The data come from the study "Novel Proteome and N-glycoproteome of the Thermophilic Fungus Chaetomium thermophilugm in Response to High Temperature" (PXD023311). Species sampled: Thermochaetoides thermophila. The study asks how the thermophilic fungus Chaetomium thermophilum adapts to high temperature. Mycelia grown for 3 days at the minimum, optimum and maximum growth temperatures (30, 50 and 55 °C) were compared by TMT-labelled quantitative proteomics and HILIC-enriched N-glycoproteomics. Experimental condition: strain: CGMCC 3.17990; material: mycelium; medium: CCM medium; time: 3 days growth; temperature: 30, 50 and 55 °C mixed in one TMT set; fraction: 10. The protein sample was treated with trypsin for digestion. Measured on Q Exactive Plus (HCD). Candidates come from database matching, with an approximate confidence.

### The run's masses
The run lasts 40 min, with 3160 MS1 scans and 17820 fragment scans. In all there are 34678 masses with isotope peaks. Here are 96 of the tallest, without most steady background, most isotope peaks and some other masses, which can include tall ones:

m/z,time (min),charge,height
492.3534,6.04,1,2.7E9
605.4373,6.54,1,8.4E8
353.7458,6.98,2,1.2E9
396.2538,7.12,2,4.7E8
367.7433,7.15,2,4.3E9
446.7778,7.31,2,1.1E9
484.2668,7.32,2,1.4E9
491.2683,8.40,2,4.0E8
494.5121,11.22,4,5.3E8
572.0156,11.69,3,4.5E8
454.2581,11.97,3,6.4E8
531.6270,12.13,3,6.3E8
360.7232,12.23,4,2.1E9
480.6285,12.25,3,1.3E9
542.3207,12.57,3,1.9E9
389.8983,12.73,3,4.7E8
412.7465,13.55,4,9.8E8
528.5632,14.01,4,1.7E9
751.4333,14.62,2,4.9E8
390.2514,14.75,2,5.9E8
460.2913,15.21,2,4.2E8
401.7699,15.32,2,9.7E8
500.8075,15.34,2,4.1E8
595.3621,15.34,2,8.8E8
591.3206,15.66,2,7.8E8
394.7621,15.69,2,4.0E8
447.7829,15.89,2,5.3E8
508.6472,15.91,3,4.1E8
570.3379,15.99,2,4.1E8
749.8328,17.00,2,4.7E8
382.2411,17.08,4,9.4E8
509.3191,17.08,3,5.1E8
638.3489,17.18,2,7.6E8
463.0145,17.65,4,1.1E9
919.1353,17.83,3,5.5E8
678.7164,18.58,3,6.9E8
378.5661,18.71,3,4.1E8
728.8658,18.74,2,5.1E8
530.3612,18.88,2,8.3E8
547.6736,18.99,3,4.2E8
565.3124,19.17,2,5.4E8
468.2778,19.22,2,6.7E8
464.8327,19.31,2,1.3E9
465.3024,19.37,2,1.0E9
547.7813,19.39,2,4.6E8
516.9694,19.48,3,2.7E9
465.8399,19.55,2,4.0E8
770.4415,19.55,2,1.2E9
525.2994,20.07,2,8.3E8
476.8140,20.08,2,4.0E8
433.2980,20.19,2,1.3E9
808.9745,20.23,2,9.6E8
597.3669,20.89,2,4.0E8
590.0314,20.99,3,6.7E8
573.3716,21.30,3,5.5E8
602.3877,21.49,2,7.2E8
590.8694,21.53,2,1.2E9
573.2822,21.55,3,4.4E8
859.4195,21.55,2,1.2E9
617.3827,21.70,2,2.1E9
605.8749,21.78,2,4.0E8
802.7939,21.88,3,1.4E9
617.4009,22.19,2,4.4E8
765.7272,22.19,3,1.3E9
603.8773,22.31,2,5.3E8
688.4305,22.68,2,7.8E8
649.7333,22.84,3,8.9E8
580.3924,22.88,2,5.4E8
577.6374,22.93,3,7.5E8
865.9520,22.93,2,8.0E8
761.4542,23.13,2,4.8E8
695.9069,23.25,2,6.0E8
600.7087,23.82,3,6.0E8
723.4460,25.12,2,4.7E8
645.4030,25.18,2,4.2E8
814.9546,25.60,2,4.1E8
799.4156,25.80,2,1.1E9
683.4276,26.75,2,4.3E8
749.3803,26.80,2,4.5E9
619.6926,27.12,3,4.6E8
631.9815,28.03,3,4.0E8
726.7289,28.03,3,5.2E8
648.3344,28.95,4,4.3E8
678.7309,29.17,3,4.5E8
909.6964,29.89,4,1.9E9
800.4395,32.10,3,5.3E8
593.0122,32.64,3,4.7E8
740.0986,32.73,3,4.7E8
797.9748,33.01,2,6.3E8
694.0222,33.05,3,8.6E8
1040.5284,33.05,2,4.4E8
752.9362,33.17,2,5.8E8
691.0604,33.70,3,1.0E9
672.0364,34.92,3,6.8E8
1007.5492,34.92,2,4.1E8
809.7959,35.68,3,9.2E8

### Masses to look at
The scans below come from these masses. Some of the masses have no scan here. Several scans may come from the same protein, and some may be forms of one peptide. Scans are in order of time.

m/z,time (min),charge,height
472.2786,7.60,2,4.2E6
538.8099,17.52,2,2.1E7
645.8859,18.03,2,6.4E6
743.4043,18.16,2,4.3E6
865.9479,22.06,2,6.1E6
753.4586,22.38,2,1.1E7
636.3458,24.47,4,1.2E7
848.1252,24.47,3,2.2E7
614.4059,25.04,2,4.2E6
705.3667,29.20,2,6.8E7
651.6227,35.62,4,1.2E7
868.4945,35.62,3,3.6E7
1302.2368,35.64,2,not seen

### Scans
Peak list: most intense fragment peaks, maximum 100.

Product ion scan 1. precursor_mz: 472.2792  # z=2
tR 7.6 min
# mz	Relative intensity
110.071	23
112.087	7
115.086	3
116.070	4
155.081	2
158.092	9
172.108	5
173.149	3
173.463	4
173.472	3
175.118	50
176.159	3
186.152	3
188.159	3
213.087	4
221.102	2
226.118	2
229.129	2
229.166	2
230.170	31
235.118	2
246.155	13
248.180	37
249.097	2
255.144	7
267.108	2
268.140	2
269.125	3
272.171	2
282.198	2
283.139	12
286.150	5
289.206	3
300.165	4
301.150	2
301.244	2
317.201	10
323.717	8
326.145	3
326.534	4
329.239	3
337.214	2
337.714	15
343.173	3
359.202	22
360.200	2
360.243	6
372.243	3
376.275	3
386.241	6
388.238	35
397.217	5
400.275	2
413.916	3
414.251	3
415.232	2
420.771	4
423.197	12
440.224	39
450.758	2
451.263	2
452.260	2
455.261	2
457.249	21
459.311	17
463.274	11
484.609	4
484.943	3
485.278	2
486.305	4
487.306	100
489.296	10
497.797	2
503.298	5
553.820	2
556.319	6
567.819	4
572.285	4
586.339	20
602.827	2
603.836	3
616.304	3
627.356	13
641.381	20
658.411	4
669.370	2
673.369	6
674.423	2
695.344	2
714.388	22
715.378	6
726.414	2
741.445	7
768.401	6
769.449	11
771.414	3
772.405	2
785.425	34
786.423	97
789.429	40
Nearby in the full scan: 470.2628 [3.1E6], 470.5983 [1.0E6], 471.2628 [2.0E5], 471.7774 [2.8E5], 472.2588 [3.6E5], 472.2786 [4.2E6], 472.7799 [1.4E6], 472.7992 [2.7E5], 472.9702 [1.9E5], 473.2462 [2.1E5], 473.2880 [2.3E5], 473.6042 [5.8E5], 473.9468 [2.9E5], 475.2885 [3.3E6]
Peaks accounted for:
* 175.118 = y1
* 360.200 = y3
* 457.249 = y4
* 229.129 = y4(2+)
* 556.319 = y5
* 627.356 = y6
* 317.201 = b1
* 388.238 = b2
* 487.306 = b3
* 641.381 = b5
* 158.092 = y1-17
* 286.150 = y2-17
* 343.173 = y3-17
* 440.224 = y4-17
* 289.206 = a1
* 360.243 = a2
* 459.311 = a3
* 463.274 = parent-18(2+)
* 283.139 = internal PGQ
* 112.087 = R-17 immonium
* 230.170 = cleaved tag
ID: [TMT6plex]-SAVPGQR
Reliability: confident

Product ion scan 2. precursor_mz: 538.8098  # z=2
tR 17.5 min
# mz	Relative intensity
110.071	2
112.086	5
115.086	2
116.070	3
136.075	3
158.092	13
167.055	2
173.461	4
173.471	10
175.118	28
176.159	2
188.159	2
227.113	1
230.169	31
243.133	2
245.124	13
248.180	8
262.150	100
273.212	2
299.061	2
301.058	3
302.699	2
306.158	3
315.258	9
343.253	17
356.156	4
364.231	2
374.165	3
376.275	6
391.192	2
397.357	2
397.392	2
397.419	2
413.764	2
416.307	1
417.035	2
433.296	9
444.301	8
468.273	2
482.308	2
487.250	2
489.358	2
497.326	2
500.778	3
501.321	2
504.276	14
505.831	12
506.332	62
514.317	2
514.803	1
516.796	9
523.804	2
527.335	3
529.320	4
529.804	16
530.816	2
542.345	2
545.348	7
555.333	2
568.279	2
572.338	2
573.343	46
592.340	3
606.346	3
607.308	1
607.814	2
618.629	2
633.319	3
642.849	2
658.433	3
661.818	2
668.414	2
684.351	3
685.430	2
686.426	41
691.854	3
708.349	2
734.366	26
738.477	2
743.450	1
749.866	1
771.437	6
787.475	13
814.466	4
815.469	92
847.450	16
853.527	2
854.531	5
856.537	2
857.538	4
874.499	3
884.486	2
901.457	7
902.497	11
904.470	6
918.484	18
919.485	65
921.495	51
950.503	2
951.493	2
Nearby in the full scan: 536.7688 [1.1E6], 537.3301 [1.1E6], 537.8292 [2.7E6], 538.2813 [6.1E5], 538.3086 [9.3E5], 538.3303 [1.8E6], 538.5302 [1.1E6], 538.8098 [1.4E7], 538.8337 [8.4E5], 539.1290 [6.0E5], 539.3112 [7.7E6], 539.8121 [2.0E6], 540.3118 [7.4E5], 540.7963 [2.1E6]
Peaks accounted for:
* 175.118 = y1
* 262.150 = y2
* 391.192 = y3
* 504.276 = y4
* 633.319 = y5
* 734.366 = y6
* 343.253 = b1
* 444.301 = b2
* 573.343 = b3
* 686.426 = b4
* 815.469 = b5
* 902.497 = b6
* 158.092 = y1-17
* 245.124 = y2-17
* 374.165 = y3-17
* 487.250 = y4-17
* 555.333 = b3-18
* 668.414 = b4-18
* 884.486 = b6-18
* 315.258 = a1
* 416.307 = a2
* 545.348 = a3
* 658.433 = a4
* 787.475 = a5
* 529.804 = parent-18(2+)
* 243.133 = internal EL
* 112.086 = R-17 immonium
* 230.169 = cleaved tag
ID: [TMT6plex]-LTELESR
Reliability: confident

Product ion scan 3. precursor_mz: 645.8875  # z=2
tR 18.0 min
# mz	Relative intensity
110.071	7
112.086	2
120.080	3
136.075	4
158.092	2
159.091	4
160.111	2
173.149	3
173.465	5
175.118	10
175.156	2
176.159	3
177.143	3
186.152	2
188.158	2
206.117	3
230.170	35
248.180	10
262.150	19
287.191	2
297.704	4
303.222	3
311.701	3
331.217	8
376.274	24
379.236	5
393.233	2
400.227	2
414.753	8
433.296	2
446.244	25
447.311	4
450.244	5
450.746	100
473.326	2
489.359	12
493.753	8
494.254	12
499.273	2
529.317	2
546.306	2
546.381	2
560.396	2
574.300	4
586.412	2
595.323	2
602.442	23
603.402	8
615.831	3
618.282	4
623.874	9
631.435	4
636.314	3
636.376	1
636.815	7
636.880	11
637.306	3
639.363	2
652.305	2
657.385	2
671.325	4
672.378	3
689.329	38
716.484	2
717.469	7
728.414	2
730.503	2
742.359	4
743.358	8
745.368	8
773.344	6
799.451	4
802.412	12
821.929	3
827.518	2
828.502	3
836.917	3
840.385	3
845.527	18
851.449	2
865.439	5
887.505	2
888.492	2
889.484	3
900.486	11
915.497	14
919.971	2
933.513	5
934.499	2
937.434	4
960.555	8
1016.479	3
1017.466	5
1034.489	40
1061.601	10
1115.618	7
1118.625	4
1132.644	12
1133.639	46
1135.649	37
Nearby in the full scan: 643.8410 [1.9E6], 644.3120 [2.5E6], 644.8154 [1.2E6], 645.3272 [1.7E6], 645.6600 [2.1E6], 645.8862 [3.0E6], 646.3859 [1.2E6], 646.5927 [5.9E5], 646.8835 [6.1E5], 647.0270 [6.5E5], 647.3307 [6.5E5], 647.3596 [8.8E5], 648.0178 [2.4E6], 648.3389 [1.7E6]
Peaks accounted for:
* 376.274 = y1
* 489.359 = y2
* 602.442 = y3
* 717.469 = y4
* 845.527 = y5
* 960.555 = y6
* 331.217 = b1
* 446.244 = b2
* 574.300 = b3
* 689.329 = b4
* 802.412 = b5
* 915.497 = b6
* 827.518 = y5-18
* 828.502 = y5-17
* 414.753 = y5-17(2+)
* 671.325 = b4-18
* 303.222 = a1
* 546.306 = a3
* 887.505 = a6
* 636.880 = parent-18(2+)
* 230.170 = cleaved tag
ID: [TMT6plex]-TDQDLLK[TMT6plex]
Reliability: confident

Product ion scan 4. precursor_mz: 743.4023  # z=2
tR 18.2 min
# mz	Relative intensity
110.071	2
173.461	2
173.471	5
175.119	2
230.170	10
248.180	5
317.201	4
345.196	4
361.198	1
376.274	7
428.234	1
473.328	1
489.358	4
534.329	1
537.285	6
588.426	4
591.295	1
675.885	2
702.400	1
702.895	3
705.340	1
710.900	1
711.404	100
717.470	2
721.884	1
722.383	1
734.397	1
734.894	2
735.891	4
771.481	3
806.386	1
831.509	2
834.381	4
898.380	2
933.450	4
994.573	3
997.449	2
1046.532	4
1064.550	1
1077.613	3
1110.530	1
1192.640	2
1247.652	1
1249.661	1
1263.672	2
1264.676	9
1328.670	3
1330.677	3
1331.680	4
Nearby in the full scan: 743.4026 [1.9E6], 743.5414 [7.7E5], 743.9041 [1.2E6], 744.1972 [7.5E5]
Peaks accounted for:
* 376.274 = y1
* 489.358 = y2
* 588.426 = y3
* 717.470 = y4
* 831.509 = y5
* 994.573 = y6
* 345.196 = b1
* 898.380 = b5
* 997.449 = b6
* 1110.530 = b7
* 1077.613 = y7-64
* 428.234 = b2-64
* 591.295 = b3-64
* 705.340 = b4-64
* 834.381 = b5-64
* 933.450 = b6-64
* 1046.532 = b7-64
* 317.201 = a1
* 711.404 = parent-64(2+)
* 734.397 = parent-18(2+)
* 734.894 = parent-17(2+)
* 230.170 = cleaved tag
ID: [TMT6plex]-DM[Oxidation]YNEVLK[TMT6plex]
Reliability: confident

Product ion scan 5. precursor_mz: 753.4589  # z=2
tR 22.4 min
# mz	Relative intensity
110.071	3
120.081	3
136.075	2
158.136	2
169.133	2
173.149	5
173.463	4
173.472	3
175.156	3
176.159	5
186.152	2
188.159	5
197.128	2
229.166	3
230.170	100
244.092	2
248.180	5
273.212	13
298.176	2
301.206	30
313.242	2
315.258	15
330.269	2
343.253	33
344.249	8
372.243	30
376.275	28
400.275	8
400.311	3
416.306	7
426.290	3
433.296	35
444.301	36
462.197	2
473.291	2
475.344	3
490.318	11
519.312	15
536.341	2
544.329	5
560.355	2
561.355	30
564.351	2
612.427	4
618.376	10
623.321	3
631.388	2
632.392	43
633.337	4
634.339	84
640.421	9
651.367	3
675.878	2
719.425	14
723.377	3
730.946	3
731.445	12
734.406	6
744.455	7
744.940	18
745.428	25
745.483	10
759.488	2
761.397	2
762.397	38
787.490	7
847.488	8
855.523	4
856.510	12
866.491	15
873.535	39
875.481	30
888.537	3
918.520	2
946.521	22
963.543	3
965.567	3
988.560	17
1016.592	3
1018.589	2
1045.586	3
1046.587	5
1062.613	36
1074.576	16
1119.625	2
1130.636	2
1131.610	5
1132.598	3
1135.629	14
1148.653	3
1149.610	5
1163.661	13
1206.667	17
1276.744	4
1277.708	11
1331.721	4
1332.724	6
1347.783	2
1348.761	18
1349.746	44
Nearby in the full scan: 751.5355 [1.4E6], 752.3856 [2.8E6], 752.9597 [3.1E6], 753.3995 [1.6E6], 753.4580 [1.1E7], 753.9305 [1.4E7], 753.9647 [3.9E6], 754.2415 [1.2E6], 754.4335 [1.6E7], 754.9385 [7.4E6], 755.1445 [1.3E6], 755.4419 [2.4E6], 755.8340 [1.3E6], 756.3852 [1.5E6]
Peaks accounted for:
* 376.275 = y1
* 490.318 = y2
* 618.376 = y3
* 719.425 = y4
* 866.491 = y5
* 965.567 = y6
* 1062.613 = y7
* 1163.661 = y8
* 343.253 = b1
* 444.301 = b2
* 640.421 = b4
* 787.490 = b5
* 888.537 = b6
* 1016.592 = b7
* 1130.636 = b8
* 473.291 = y2-17
* 1045.586 = y7-17
* 426.290 = b2-18
* 315.258 = a1
* 416.306 = a2
* 612.427 = a4
* 744.455 = parent-18(2+)
* 744.940 = parent-17(2+)
* 298.176 = internal TPV
* 120.081 = F immonium
* 230.170 = cleaved tag
ID: [TMT6plex]-LTPVFTQNK[TMT6plex]
Reliability: confident

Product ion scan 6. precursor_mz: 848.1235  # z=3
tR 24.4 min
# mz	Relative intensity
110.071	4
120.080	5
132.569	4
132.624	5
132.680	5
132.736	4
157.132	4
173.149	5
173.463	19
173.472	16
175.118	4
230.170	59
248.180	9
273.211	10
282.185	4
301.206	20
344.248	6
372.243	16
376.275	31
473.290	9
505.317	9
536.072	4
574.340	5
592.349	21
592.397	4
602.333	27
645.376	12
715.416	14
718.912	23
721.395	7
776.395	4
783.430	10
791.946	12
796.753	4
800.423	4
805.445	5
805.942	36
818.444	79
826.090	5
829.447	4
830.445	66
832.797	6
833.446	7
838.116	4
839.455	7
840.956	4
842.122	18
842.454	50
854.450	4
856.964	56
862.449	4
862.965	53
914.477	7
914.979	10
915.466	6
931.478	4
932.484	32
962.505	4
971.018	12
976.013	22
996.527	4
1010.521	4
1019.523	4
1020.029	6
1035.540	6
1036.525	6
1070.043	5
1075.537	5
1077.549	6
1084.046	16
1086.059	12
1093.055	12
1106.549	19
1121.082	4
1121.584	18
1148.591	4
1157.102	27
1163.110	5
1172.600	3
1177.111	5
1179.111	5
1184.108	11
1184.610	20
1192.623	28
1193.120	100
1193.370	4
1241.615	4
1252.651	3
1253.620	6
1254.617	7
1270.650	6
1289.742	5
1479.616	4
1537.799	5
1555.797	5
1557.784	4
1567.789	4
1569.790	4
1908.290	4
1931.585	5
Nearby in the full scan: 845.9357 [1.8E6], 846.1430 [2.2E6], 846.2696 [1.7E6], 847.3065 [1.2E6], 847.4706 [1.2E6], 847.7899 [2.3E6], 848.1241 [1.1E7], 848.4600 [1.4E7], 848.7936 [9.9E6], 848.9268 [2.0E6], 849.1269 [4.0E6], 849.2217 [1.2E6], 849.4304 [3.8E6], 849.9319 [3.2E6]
Peaks accounted for:
* 376.275 = y1
* 505.317 = y2
* 592.349 = y3
* 721.395 = y4
* 818.444 = y5
* 932.484 = y6
* 1289.742 = y7
* 645.376 = y7(2+)
* 718.912 = y8(2+)
* 783.430 = y9(2+)
* 856.964 = y10(2+)
* 914.477 = y11(2+)
* 971.018 = y12(2+)
* 1035.540 = y13(2+)
* 1086.059 = y14(2+)
* 1121.584 = y15(2+)
* 301.206 = b1
* 372.243 = b2
* 473.290 = b3
* 602.333 = b4
* 715.416 = b5
* 830.445 = b6
* 1106.549 = b8
* 1253.620 = b9
* 805.942 = b10(2+)
* 862.965 = b11(2+)
* 976.013 = b13(2+)
* 1019.523 = b14(2+)
* 1084.046 = b15(2+)
* 574.340 = y3-18
* 915.466 = y6-17
* 962.505 = y12-17(2+)
* 1077.549 = y14-17(2+)
* 854.450 = b11-17(2+)
* 1010.521 = b14-18(2+)
* 1075.537 = b15-17(2+)
* 273.211 = a1
* 344.248 = a2
* 842.122 = parent-18(3+)
* 842.454 = parent-17(3+)
* 120.080 = F immonium
* 230.170 = cleaved tag
* 914.979 = y11(2+) isotope
* 1020.029 = b14(2+) isotope
* 1254.617 = b9 isotope
ID: [TMT6plex]-AATEIDFEFK[TMT6plex]NPESEK[TMT6plex]
Reliability: confident

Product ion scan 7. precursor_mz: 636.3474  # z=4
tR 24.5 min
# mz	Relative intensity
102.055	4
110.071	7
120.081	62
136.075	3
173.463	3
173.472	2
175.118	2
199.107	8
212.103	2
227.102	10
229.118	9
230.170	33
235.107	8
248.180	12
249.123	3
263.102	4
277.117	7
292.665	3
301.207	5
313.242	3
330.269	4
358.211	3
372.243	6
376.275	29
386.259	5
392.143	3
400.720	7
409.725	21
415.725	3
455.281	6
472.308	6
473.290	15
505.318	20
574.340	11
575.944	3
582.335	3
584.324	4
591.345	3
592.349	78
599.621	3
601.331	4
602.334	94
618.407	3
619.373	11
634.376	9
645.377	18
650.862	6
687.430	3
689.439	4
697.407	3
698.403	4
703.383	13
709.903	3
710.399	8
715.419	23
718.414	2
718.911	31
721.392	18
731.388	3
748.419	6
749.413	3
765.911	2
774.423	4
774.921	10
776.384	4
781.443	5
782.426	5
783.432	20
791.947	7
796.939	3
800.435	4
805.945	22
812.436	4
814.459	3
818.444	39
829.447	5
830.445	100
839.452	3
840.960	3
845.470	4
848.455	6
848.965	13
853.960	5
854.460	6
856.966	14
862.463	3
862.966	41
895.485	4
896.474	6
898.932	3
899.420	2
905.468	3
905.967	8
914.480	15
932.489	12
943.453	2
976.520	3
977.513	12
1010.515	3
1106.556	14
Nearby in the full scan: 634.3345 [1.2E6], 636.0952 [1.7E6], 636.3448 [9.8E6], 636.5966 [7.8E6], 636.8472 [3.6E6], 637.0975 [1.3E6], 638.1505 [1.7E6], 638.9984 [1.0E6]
The same neutral mass as scan 6, at another charge and at about the same time. Shared peaks include that scan's y4, y5, y6, y7(2+), y8(2+), y9(2+), y10(2+) and y11(2+).
Peaks accounted for:
* 376.275 = y1
* 505.318 = y2
* 592.349 = y3
* 721.392 = y4
* 818.444 = y5
* 409.725 = y5(2+)
* 932.489 = y6
* 645.377 = y7(2+)
* 718.911 = y8(2+)
* 783.432 = y9(2+)
* 856.966 = y10(2+)
* 914.480 = y11(2+)
* 301.207 = b1
* 372.243 = b2
* 473.290 = b3
* 602.334 = b4
* 715.419 = b5
* 830.445 = b6
* 977.513 = b7
* 1106.556 = b8
* 805.945 = b10(2+)
* 862.966 = b11(2+)
* 574.340 = y3-18
* 703.383 = y4-18
* 800.435 = y5-18
* 400.720 = y5-18(2+)
* 709.903 = y8-18(2+)
* 710.399 = y8-17(2+)
* 774.423 = y9-18(2+)
* 774.921 = y9-17(2+)
* 848.455 = y10-17(2+)
* 905.468 = y11-18(2+)
* 905.967 = y11-17(2+)
* 455.281 = b3-18
* 584.324 = b4-18
* 697.407 = b5-18
* 812.436 = b6-18
* 796.939 = b10-18(2+)
* 853.960 = b11-18(2+)
* 854.460 = b11-17(2+)
* 1010.515 = b14-18(2+)
* 199.107 = internal PE-28
* 212.103 = internal NP
* 227.102 = internal PE
* 229.118 = internal ID
* 235.107 = internal DF-28
* 249.123 = internal FE-28
* 263.102 = internal DF
* 277.117 = internal FE
* 392.143 = internal DFE
* 472.308 = internal K[TMT6plex]N
* 619.373 = internal FK[TMT6plex]N
* 634.376 = internal EFK[TMT6plex]
* 698.403 = internal K[TMT6plex]NPE
* 748.419 = internal EFK[TMT6plex]N
* 781.443 = internal FEFK[TMT6plex]
* 102.055 = E immonium
* 120.081 = F immonium
* 230.170 = cleaved tag
ID: [TMT6plex]-AATEIDFEFK[TMT6plex]NPESEK[TMT6plex]
Reliability: confident

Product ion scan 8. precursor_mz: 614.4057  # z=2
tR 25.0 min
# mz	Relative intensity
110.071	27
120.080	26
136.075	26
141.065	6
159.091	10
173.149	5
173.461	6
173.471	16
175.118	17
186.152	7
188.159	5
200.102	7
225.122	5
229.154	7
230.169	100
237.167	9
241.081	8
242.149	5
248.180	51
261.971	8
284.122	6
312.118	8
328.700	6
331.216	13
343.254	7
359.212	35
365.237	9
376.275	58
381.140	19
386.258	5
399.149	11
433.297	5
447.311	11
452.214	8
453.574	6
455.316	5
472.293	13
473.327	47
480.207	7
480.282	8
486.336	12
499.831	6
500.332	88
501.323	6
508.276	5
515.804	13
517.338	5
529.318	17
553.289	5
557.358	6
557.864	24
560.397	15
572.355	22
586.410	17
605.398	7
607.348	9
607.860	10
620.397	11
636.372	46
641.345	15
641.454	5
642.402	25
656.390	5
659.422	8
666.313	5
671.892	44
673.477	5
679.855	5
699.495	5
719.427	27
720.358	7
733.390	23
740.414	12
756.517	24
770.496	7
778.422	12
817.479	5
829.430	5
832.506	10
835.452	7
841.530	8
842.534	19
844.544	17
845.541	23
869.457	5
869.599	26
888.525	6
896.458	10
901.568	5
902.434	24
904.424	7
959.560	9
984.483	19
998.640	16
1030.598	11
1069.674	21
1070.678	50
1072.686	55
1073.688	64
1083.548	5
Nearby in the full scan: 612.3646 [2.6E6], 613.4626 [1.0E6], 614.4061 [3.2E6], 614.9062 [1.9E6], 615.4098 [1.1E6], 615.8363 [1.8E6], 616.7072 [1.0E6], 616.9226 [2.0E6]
Peaks accounted for:
* 376.275 = y1
* 586.410 = y3
* 699.495 = y4
* 869.599 = y6
* 359.212 = b1
* 529.318 = b3
* 642.402 = b4
* 331.216 = a1
* 501.323 = a3
* 605.398 = parent-18(2+)
* 230.169 = cleaved tag
ID: [TMT6plex]-EGIIPIK[TMT6plex]
Reliability: leaning

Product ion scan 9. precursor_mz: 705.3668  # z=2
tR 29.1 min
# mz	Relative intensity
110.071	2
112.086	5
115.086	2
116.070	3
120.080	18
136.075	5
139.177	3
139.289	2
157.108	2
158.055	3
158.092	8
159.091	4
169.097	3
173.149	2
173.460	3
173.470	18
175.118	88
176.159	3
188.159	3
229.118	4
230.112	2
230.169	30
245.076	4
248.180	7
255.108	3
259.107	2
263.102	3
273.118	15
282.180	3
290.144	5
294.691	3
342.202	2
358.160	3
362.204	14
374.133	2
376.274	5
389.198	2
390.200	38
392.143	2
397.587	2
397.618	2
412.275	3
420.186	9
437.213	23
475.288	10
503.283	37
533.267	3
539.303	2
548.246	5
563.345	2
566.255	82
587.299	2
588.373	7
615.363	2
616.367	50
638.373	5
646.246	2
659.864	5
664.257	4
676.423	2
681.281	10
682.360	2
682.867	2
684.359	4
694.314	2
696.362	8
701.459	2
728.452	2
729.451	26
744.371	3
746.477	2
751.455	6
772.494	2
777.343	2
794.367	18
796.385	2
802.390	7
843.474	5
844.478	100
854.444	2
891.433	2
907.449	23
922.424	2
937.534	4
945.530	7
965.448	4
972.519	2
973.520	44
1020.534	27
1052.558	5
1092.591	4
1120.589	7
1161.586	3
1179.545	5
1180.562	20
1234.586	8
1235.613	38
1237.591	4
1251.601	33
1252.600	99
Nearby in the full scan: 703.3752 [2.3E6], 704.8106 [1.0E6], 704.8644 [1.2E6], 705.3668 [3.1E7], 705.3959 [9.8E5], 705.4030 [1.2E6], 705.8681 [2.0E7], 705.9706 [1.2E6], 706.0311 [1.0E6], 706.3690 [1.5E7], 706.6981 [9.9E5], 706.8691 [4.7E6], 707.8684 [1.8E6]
Peaks accounted for:
* 175.118 = y1
* 290.144 = y2
* 437.213 = y3
* 566.255 = y4
* 681.281 = y5
* 794.367 = y6
* 907.449 = y7
* 1020.534 = y8
* 390.200 = b1
* 503.283 = b2
* 616.367 = b3
* 729.451 = b4
* 844.478 = b5
* 973.520 = b6
* 1120.589 = b7
* 1235.613 = b8
* 157.108 = y1-18
* 158.092 = y1-17
* 273.118 = y2-17
* 420.186 = y3-17
* 548.246 = y4-18
* 664.257 = y5-17
* 777.343 = y6-17
* 362.204 = a1
* 475.288 = a2
* 588.373 = a3
* 701.459 = a4
* 945.530 = a6
* 1092.591 = a7
* 696.362 = parent-18(2+)
* 229.118 = internal LD
* 245.076 = internal DE
* 263.102 = internal FD
* 342.202 = internal ILD
* 358.160 = internal LDE
* 374.133 = internal DEF-18
* 392.143 = internal DEF
* 112.086 = R-17 immonium
* 120.080 = F immonium
* 230.169 = cleaved tag
ID: [TMT6plex]-C[Carbamidomethyl]LILDEFDR
Reliability: confident
Another precursor seems to contribute: [TMT6plex]-NNEASGYVDWLVNIHR [z=3] - y4 539.303, b3 587.299, y5 638.373, y6 751.455, b6 802.390, y7 937.534, b7 965.448, y8 1052.558, b9 1179.545

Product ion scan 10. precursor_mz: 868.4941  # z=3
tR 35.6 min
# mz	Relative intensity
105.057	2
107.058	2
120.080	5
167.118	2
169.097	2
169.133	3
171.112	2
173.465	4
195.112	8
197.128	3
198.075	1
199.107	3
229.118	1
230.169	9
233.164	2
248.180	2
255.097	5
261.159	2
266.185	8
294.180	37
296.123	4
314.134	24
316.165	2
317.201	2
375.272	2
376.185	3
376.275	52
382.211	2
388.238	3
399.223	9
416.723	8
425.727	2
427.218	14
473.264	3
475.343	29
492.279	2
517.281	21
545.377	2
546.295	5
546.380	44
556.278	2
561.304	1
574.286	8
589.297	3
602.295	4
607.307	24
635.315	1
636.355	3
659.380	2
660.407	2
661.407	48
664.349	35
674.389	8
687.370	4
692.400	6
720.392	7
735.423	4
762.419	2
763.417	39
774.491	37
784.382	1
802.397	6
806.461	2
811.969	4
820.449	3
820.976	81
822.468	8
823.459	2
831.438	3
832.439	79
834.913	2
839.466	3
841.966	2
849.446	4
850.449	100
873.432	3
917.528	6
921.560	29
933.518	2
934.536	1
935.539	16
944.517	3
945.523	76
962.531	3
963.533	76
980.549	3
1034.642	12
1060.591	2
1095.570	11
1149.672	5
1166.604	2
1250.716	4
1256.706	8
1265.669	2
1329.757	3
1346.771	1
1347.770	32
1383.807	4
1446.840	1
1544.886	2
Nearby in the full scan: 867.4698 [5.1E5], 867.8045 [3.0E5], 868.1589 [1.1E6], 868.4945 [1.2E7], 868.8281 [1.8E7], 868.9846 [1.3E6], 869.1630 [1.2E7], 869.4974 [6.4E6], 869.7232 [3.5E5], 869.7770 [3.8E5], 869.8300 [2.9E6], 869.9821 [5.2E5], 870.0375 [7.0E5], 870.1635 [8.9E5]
Peaks accounted for:
* 376.275 = y1
* 475.343 = y2
* 546.380 = y3
* 661.407 = y4
* 774.491 = y5
* 921.560 = y6
* 1034.642 = y7
* 1149.672 = y8
* 1250.716 = y9
* 1347.770 = y10
* 674.389 = y10(2+)
* 1446.840 = y11
* 820.976 = y13(2+)
* 317.201 = b1
* 388.238 = b2
* 517.281 = b3
* 664.349 = b4
* 763.417 = b5
* 850.449 = b6
* 963.533 = b7
* 1060.591 = b8
* 1256.706 = b10
* 1329.757 = y10-18
* 811.969 = y13-18(2+)
* 832.439 = b6-18
* 945.523 = b7-18
* 636.355 = a4
* 735.423 = a5
* 935.539 = a7
* 167.118 = internal PP-28
* 169.133 = internal PV-28
* 171.112 = internal AV
* 195.112 = internal PP
* 197.128 = internal PV
* 199.107 = internal PT
* 229.118 = internal DL
* 233.164 = internal LF-28
* 261.159 = internal LF
* 294.180 = internal PPV
* 296.123 = internal PTD-18
* 314.134 = internal PTD
* 376.185 = internal EFV
* 399.223 = internal LDAV
* 427.218 = internal PTDL
* 492.279 = internal PPVPT
* 574.286 = internal PTDLF
* 607.307 = internal PPVPTD
* 687.370 = internal PTDLFL
* 120.080 = F immonium
* 230.169 = cleaved tag
ID: [TMT6plex]-SAEFVSIPPVPTDLFLDAVK[TMT6plex]
Reliability: confident

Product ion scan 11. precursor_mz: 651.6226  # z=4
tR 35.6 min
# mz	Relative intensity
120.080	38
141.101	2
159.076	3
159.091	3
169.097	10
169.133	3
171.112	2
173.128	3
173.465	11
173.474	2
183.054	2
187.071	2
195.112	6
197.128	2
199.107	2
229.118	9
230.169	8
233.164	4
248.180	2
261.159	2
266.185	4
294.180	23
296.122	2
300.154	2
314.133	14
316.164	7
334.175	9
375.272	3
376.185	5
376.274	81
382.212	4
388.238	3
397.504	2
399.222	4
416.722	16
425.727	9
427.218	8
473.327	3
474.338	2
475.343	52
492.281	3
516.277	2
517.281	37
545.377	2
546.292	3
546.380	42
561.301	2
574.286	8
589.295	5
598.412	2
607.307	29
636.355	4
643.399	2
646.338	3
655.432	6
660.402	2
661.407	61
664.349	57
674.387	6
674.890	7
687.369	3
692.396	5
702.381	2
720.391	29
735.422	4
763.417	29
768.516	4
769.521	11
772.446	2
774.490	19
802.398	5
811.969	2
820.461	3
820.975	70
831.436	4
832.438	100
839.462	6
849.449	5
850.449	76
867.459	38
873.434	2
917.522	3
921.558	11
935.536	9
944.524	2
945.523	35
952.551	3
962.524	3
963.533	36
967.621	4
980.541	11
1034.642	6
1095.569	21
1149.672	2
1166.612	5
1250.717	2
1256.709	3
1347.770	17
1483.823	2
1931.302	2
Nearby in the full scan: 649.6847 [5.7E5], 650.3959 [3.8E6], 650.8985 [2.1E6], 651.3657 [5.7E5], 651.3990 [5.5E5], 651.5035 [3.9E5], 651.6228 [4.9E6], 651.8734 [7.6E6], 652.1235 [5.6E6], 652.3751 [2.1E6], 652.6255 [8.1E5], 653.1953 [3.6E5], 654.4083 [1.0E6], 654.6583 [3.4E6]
Same neutral mass as scan 10, at another charge and at about the same time. Recurring here: scan 10's y5, y6, y7, y8, y9, y10, y10(2+) and y13(2+).
Peaks accounted for:
* 376.274 = y1
* 475.343 = y2
* 546.380 = y3
* 661.407 = y4
* 774.490 = y5
* 921.558 = y6
* 1034.642 = y7
* 1149.672 = y8
* 1250.717 = y9
* 1347.770 = y10
* 674.387 = y10(2+)
* 772.446 = y12(2+)
* 820.975 = y13(2+)
* 388.238 = b2
* 517.281 = b3
* 664.349 = b4
* 763.417 = b5
* 850.449 = b6
* 963.533 = b7
* 1256.709 = b10
* 643.399 = y4-18
* 811.969 = y13-18(2+)
* 646.338 = b4-18
* 832.438 = b6-18
* 945.523 = b7-18
* 636.355 = a4
* 735.422 = a5
* 935.536 = a7
* 159.076 = internal DA-28
* 169.133 = internal PV-28
* 171.112 = internal AV
* 187.071 = internal DA
* 195.112 = internal PP
* 197.128 = internal PV
* 199.107 = internal PT
* 229.118 = internal DL
* 233.164 = internal LF-28
* 261.159 = internal LF
* 294.180 = internal PPV
* 296.122 = internal PTD-18
* 300.154 = internal LDA
* 314.133 = internal PTD
* 316.164 = internal FVS-18
* 334.175 = internal FVS
* 376.185 = internal EFV
* 399.222 = internal LDAV
* 427.218 = internal PTDL
* 492.281 = internal PPVPT
* 574.286 = internal PTDLF
* 607.307 = internal PPVPTD
* 687.369 = internal PTDLFL
* 120.080 = F immonium
* 230.169 = cleaved tag
* 674.890 = y10(2+) isotope
ID: [TMT6plex]-SAEFVSIPPVPTDLFLDAVK[TMT6plex]
Reliability: confident

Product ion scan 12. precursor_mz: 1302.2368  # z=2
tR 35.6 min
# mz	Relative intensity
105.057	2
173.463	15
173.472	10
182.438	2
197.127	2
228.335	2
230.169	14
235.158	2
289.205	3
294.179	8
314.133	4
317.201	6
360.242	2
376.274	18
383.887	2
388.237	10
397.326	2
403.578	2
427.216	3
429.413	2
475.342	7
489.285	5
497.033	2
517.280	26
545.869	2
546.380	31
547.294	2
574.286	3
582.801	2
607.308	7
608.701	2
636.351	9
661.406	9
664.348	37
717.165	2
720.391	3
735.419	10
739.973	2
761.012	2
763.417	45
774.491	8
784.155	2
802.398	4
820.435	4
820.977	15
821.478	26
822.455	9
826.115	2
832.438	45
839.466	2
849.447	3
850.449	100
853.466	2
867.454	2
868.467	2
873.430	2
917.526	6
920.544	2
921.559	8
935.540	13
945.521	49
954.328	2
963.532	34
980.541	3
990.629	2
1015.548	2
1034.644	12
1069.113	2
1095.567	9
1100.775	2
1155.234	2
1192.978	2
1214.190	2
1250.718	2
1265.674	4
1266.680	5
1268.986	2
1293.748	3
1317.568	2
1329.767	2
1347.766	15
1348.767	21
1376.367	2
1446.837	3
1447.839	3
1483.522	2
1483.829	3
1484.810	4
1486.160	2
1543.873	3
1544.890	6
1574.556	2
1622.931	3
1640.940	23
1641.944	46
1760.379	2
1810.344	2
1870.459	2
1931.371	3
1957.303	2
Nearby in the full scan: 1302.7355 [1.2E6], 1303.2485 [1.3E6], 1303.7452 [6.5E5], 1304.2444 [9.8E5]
Same neutral mass as scan 10, in a different charge state and at about the same time. Shared peaks include that scan's y4, y5, y6, y7, y9, y10, y11 and y13(2+).
Peaks accounted for:
* 376.274 = y1
* 475.342 = y2
* 546.380 = y3
* 661.406 = y4
* 774.491 = y5
* 921.559 = y6
* 1034.644 = y7
* 1250.718 = y9
* 1347.766 = y10
* 1446.837 = y11
* 1640.940 = y13
* 820.977 = y13(2+)
* 317.201 = b1
* 388.237 = b2
* 517.280 = b3
* 664.348 = b4
* 763.417 = b5
* 850.449 = b6
* 963.532 = b7
* 1329.767 = y10-18
* 1622.931 = y13-18
* 832.438 = b6-18
* 945.521 = b7-18
* 289.205 = a1
* 360.242 = a2
* 489.285 = a3
* 636.351 = a4
* 735.419 = a5
* 822.455 = a6
* 935.540 = a7
* 197.127 = internal PV
* 294.179 = internal PPV
* 314.133 = internal PTD
* 427.216 = internal PTDL
* 574.286 = internal PTDLF
* 607.308 = internal PPVPTD
* 230.169 = cleaved tag
* 821.478 = y13(2+) isotope
* 1348.767 = y10 isotope
* 1447.839 = y11 isotope
ID: [TMT6plex]-SAEFVSIPPVPTDLFLDAVK[TMT6plex]
Reliability: confident

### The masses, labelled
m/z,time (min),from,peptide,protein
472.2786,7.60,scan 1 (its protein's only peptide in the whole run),[TMT6plex]-SAVPGQR,RNA polymerase II-associated protein RBA50 (G0S2H9) (rests on one peptide)
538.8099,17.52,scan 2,[TMT6plex]-LTELESR,Acetyl-CoA carboxylase-like protein (G0S3L5)
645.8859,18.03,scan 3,[TMT6plex]-TDQDLLK[TMT6plex],Acetyl-CoA carboxylase-like protein (G0S3L5)
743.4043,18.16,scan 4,[TMT6plex]-DM[Oxidation]YNEVLK[TMT6plex],Acetyl-CoA carboxylase-like protein (G0S3L5)
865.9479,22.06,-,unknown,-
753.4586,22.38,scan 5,[TMT6plex]-LTPVFTQNK[TMT6plex],Acetyl-CoA carboxylase-like protein (G0S3L5)
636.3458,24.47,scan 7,[TMT6plex]-AATEIDFEFK[TMT6plex]NPESEK[TMT6plex],Acetyl-CoA carboxylase-like protein (G0S3L5)
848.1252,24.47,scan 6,[TMT6plex]-AATEIDFEFK[TMT6plex]NPESEK[TMT6plex],Acetyl-CoA carboxylase-like protein (G0S3L5)
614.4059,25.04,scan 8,[TMT6plex]-EGIIPIK[TMT6plex] (uncertain),"Acetyl-CoA carboxylase-like protein (G0S3L5), if the peptide is right"
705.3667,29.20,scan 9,[TMT6plex]-C[Carbamidomethyl]LILDEFDR,Branched-chain amino acid aminotransferase-like protein (G0SC31)
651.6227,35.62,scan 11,[TMT6plex]-SAEFVSIPPVPTDLFLDAVK[TMT6plex],Branched-chain amino acid aminotransferase-like protein (G0SC31)
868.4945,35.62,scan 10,[TMT6plex]-SAEFVSIPPVPTDLFLDAVK[TMT6plex],Branched-chain amino acid aminotransferase-like protein (G0SC31)
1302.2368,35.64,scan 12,[TMT6plex]-SAEFVSIPPVPTDLFLDAVK[TMT6plex],Branched-chain amino acid aminotransferase-like protein (G0SC31)

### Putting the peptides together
- Scans 2, 3, 4, 5, 6 and 7: 5 peptides of Acetyl-CoA carboxylase-like protein (CTHT_0021690, G0S3L5, Chaetomium thermophilum). These scans cover residues 426-441, 895-901, 1010-1016, 1342-1350 and 2003-2010 of its 2297 residues. Scan 8 may belong here too.
- Scans 9, 10, 11 and 12: 2 peptides of Branched-chain amino acid aminotransferase-like protein (CTHT_0055720, G0SC31, Chaetomium thermophilum). These scans cover residues 95-114 and 174-182 of its 384 residues.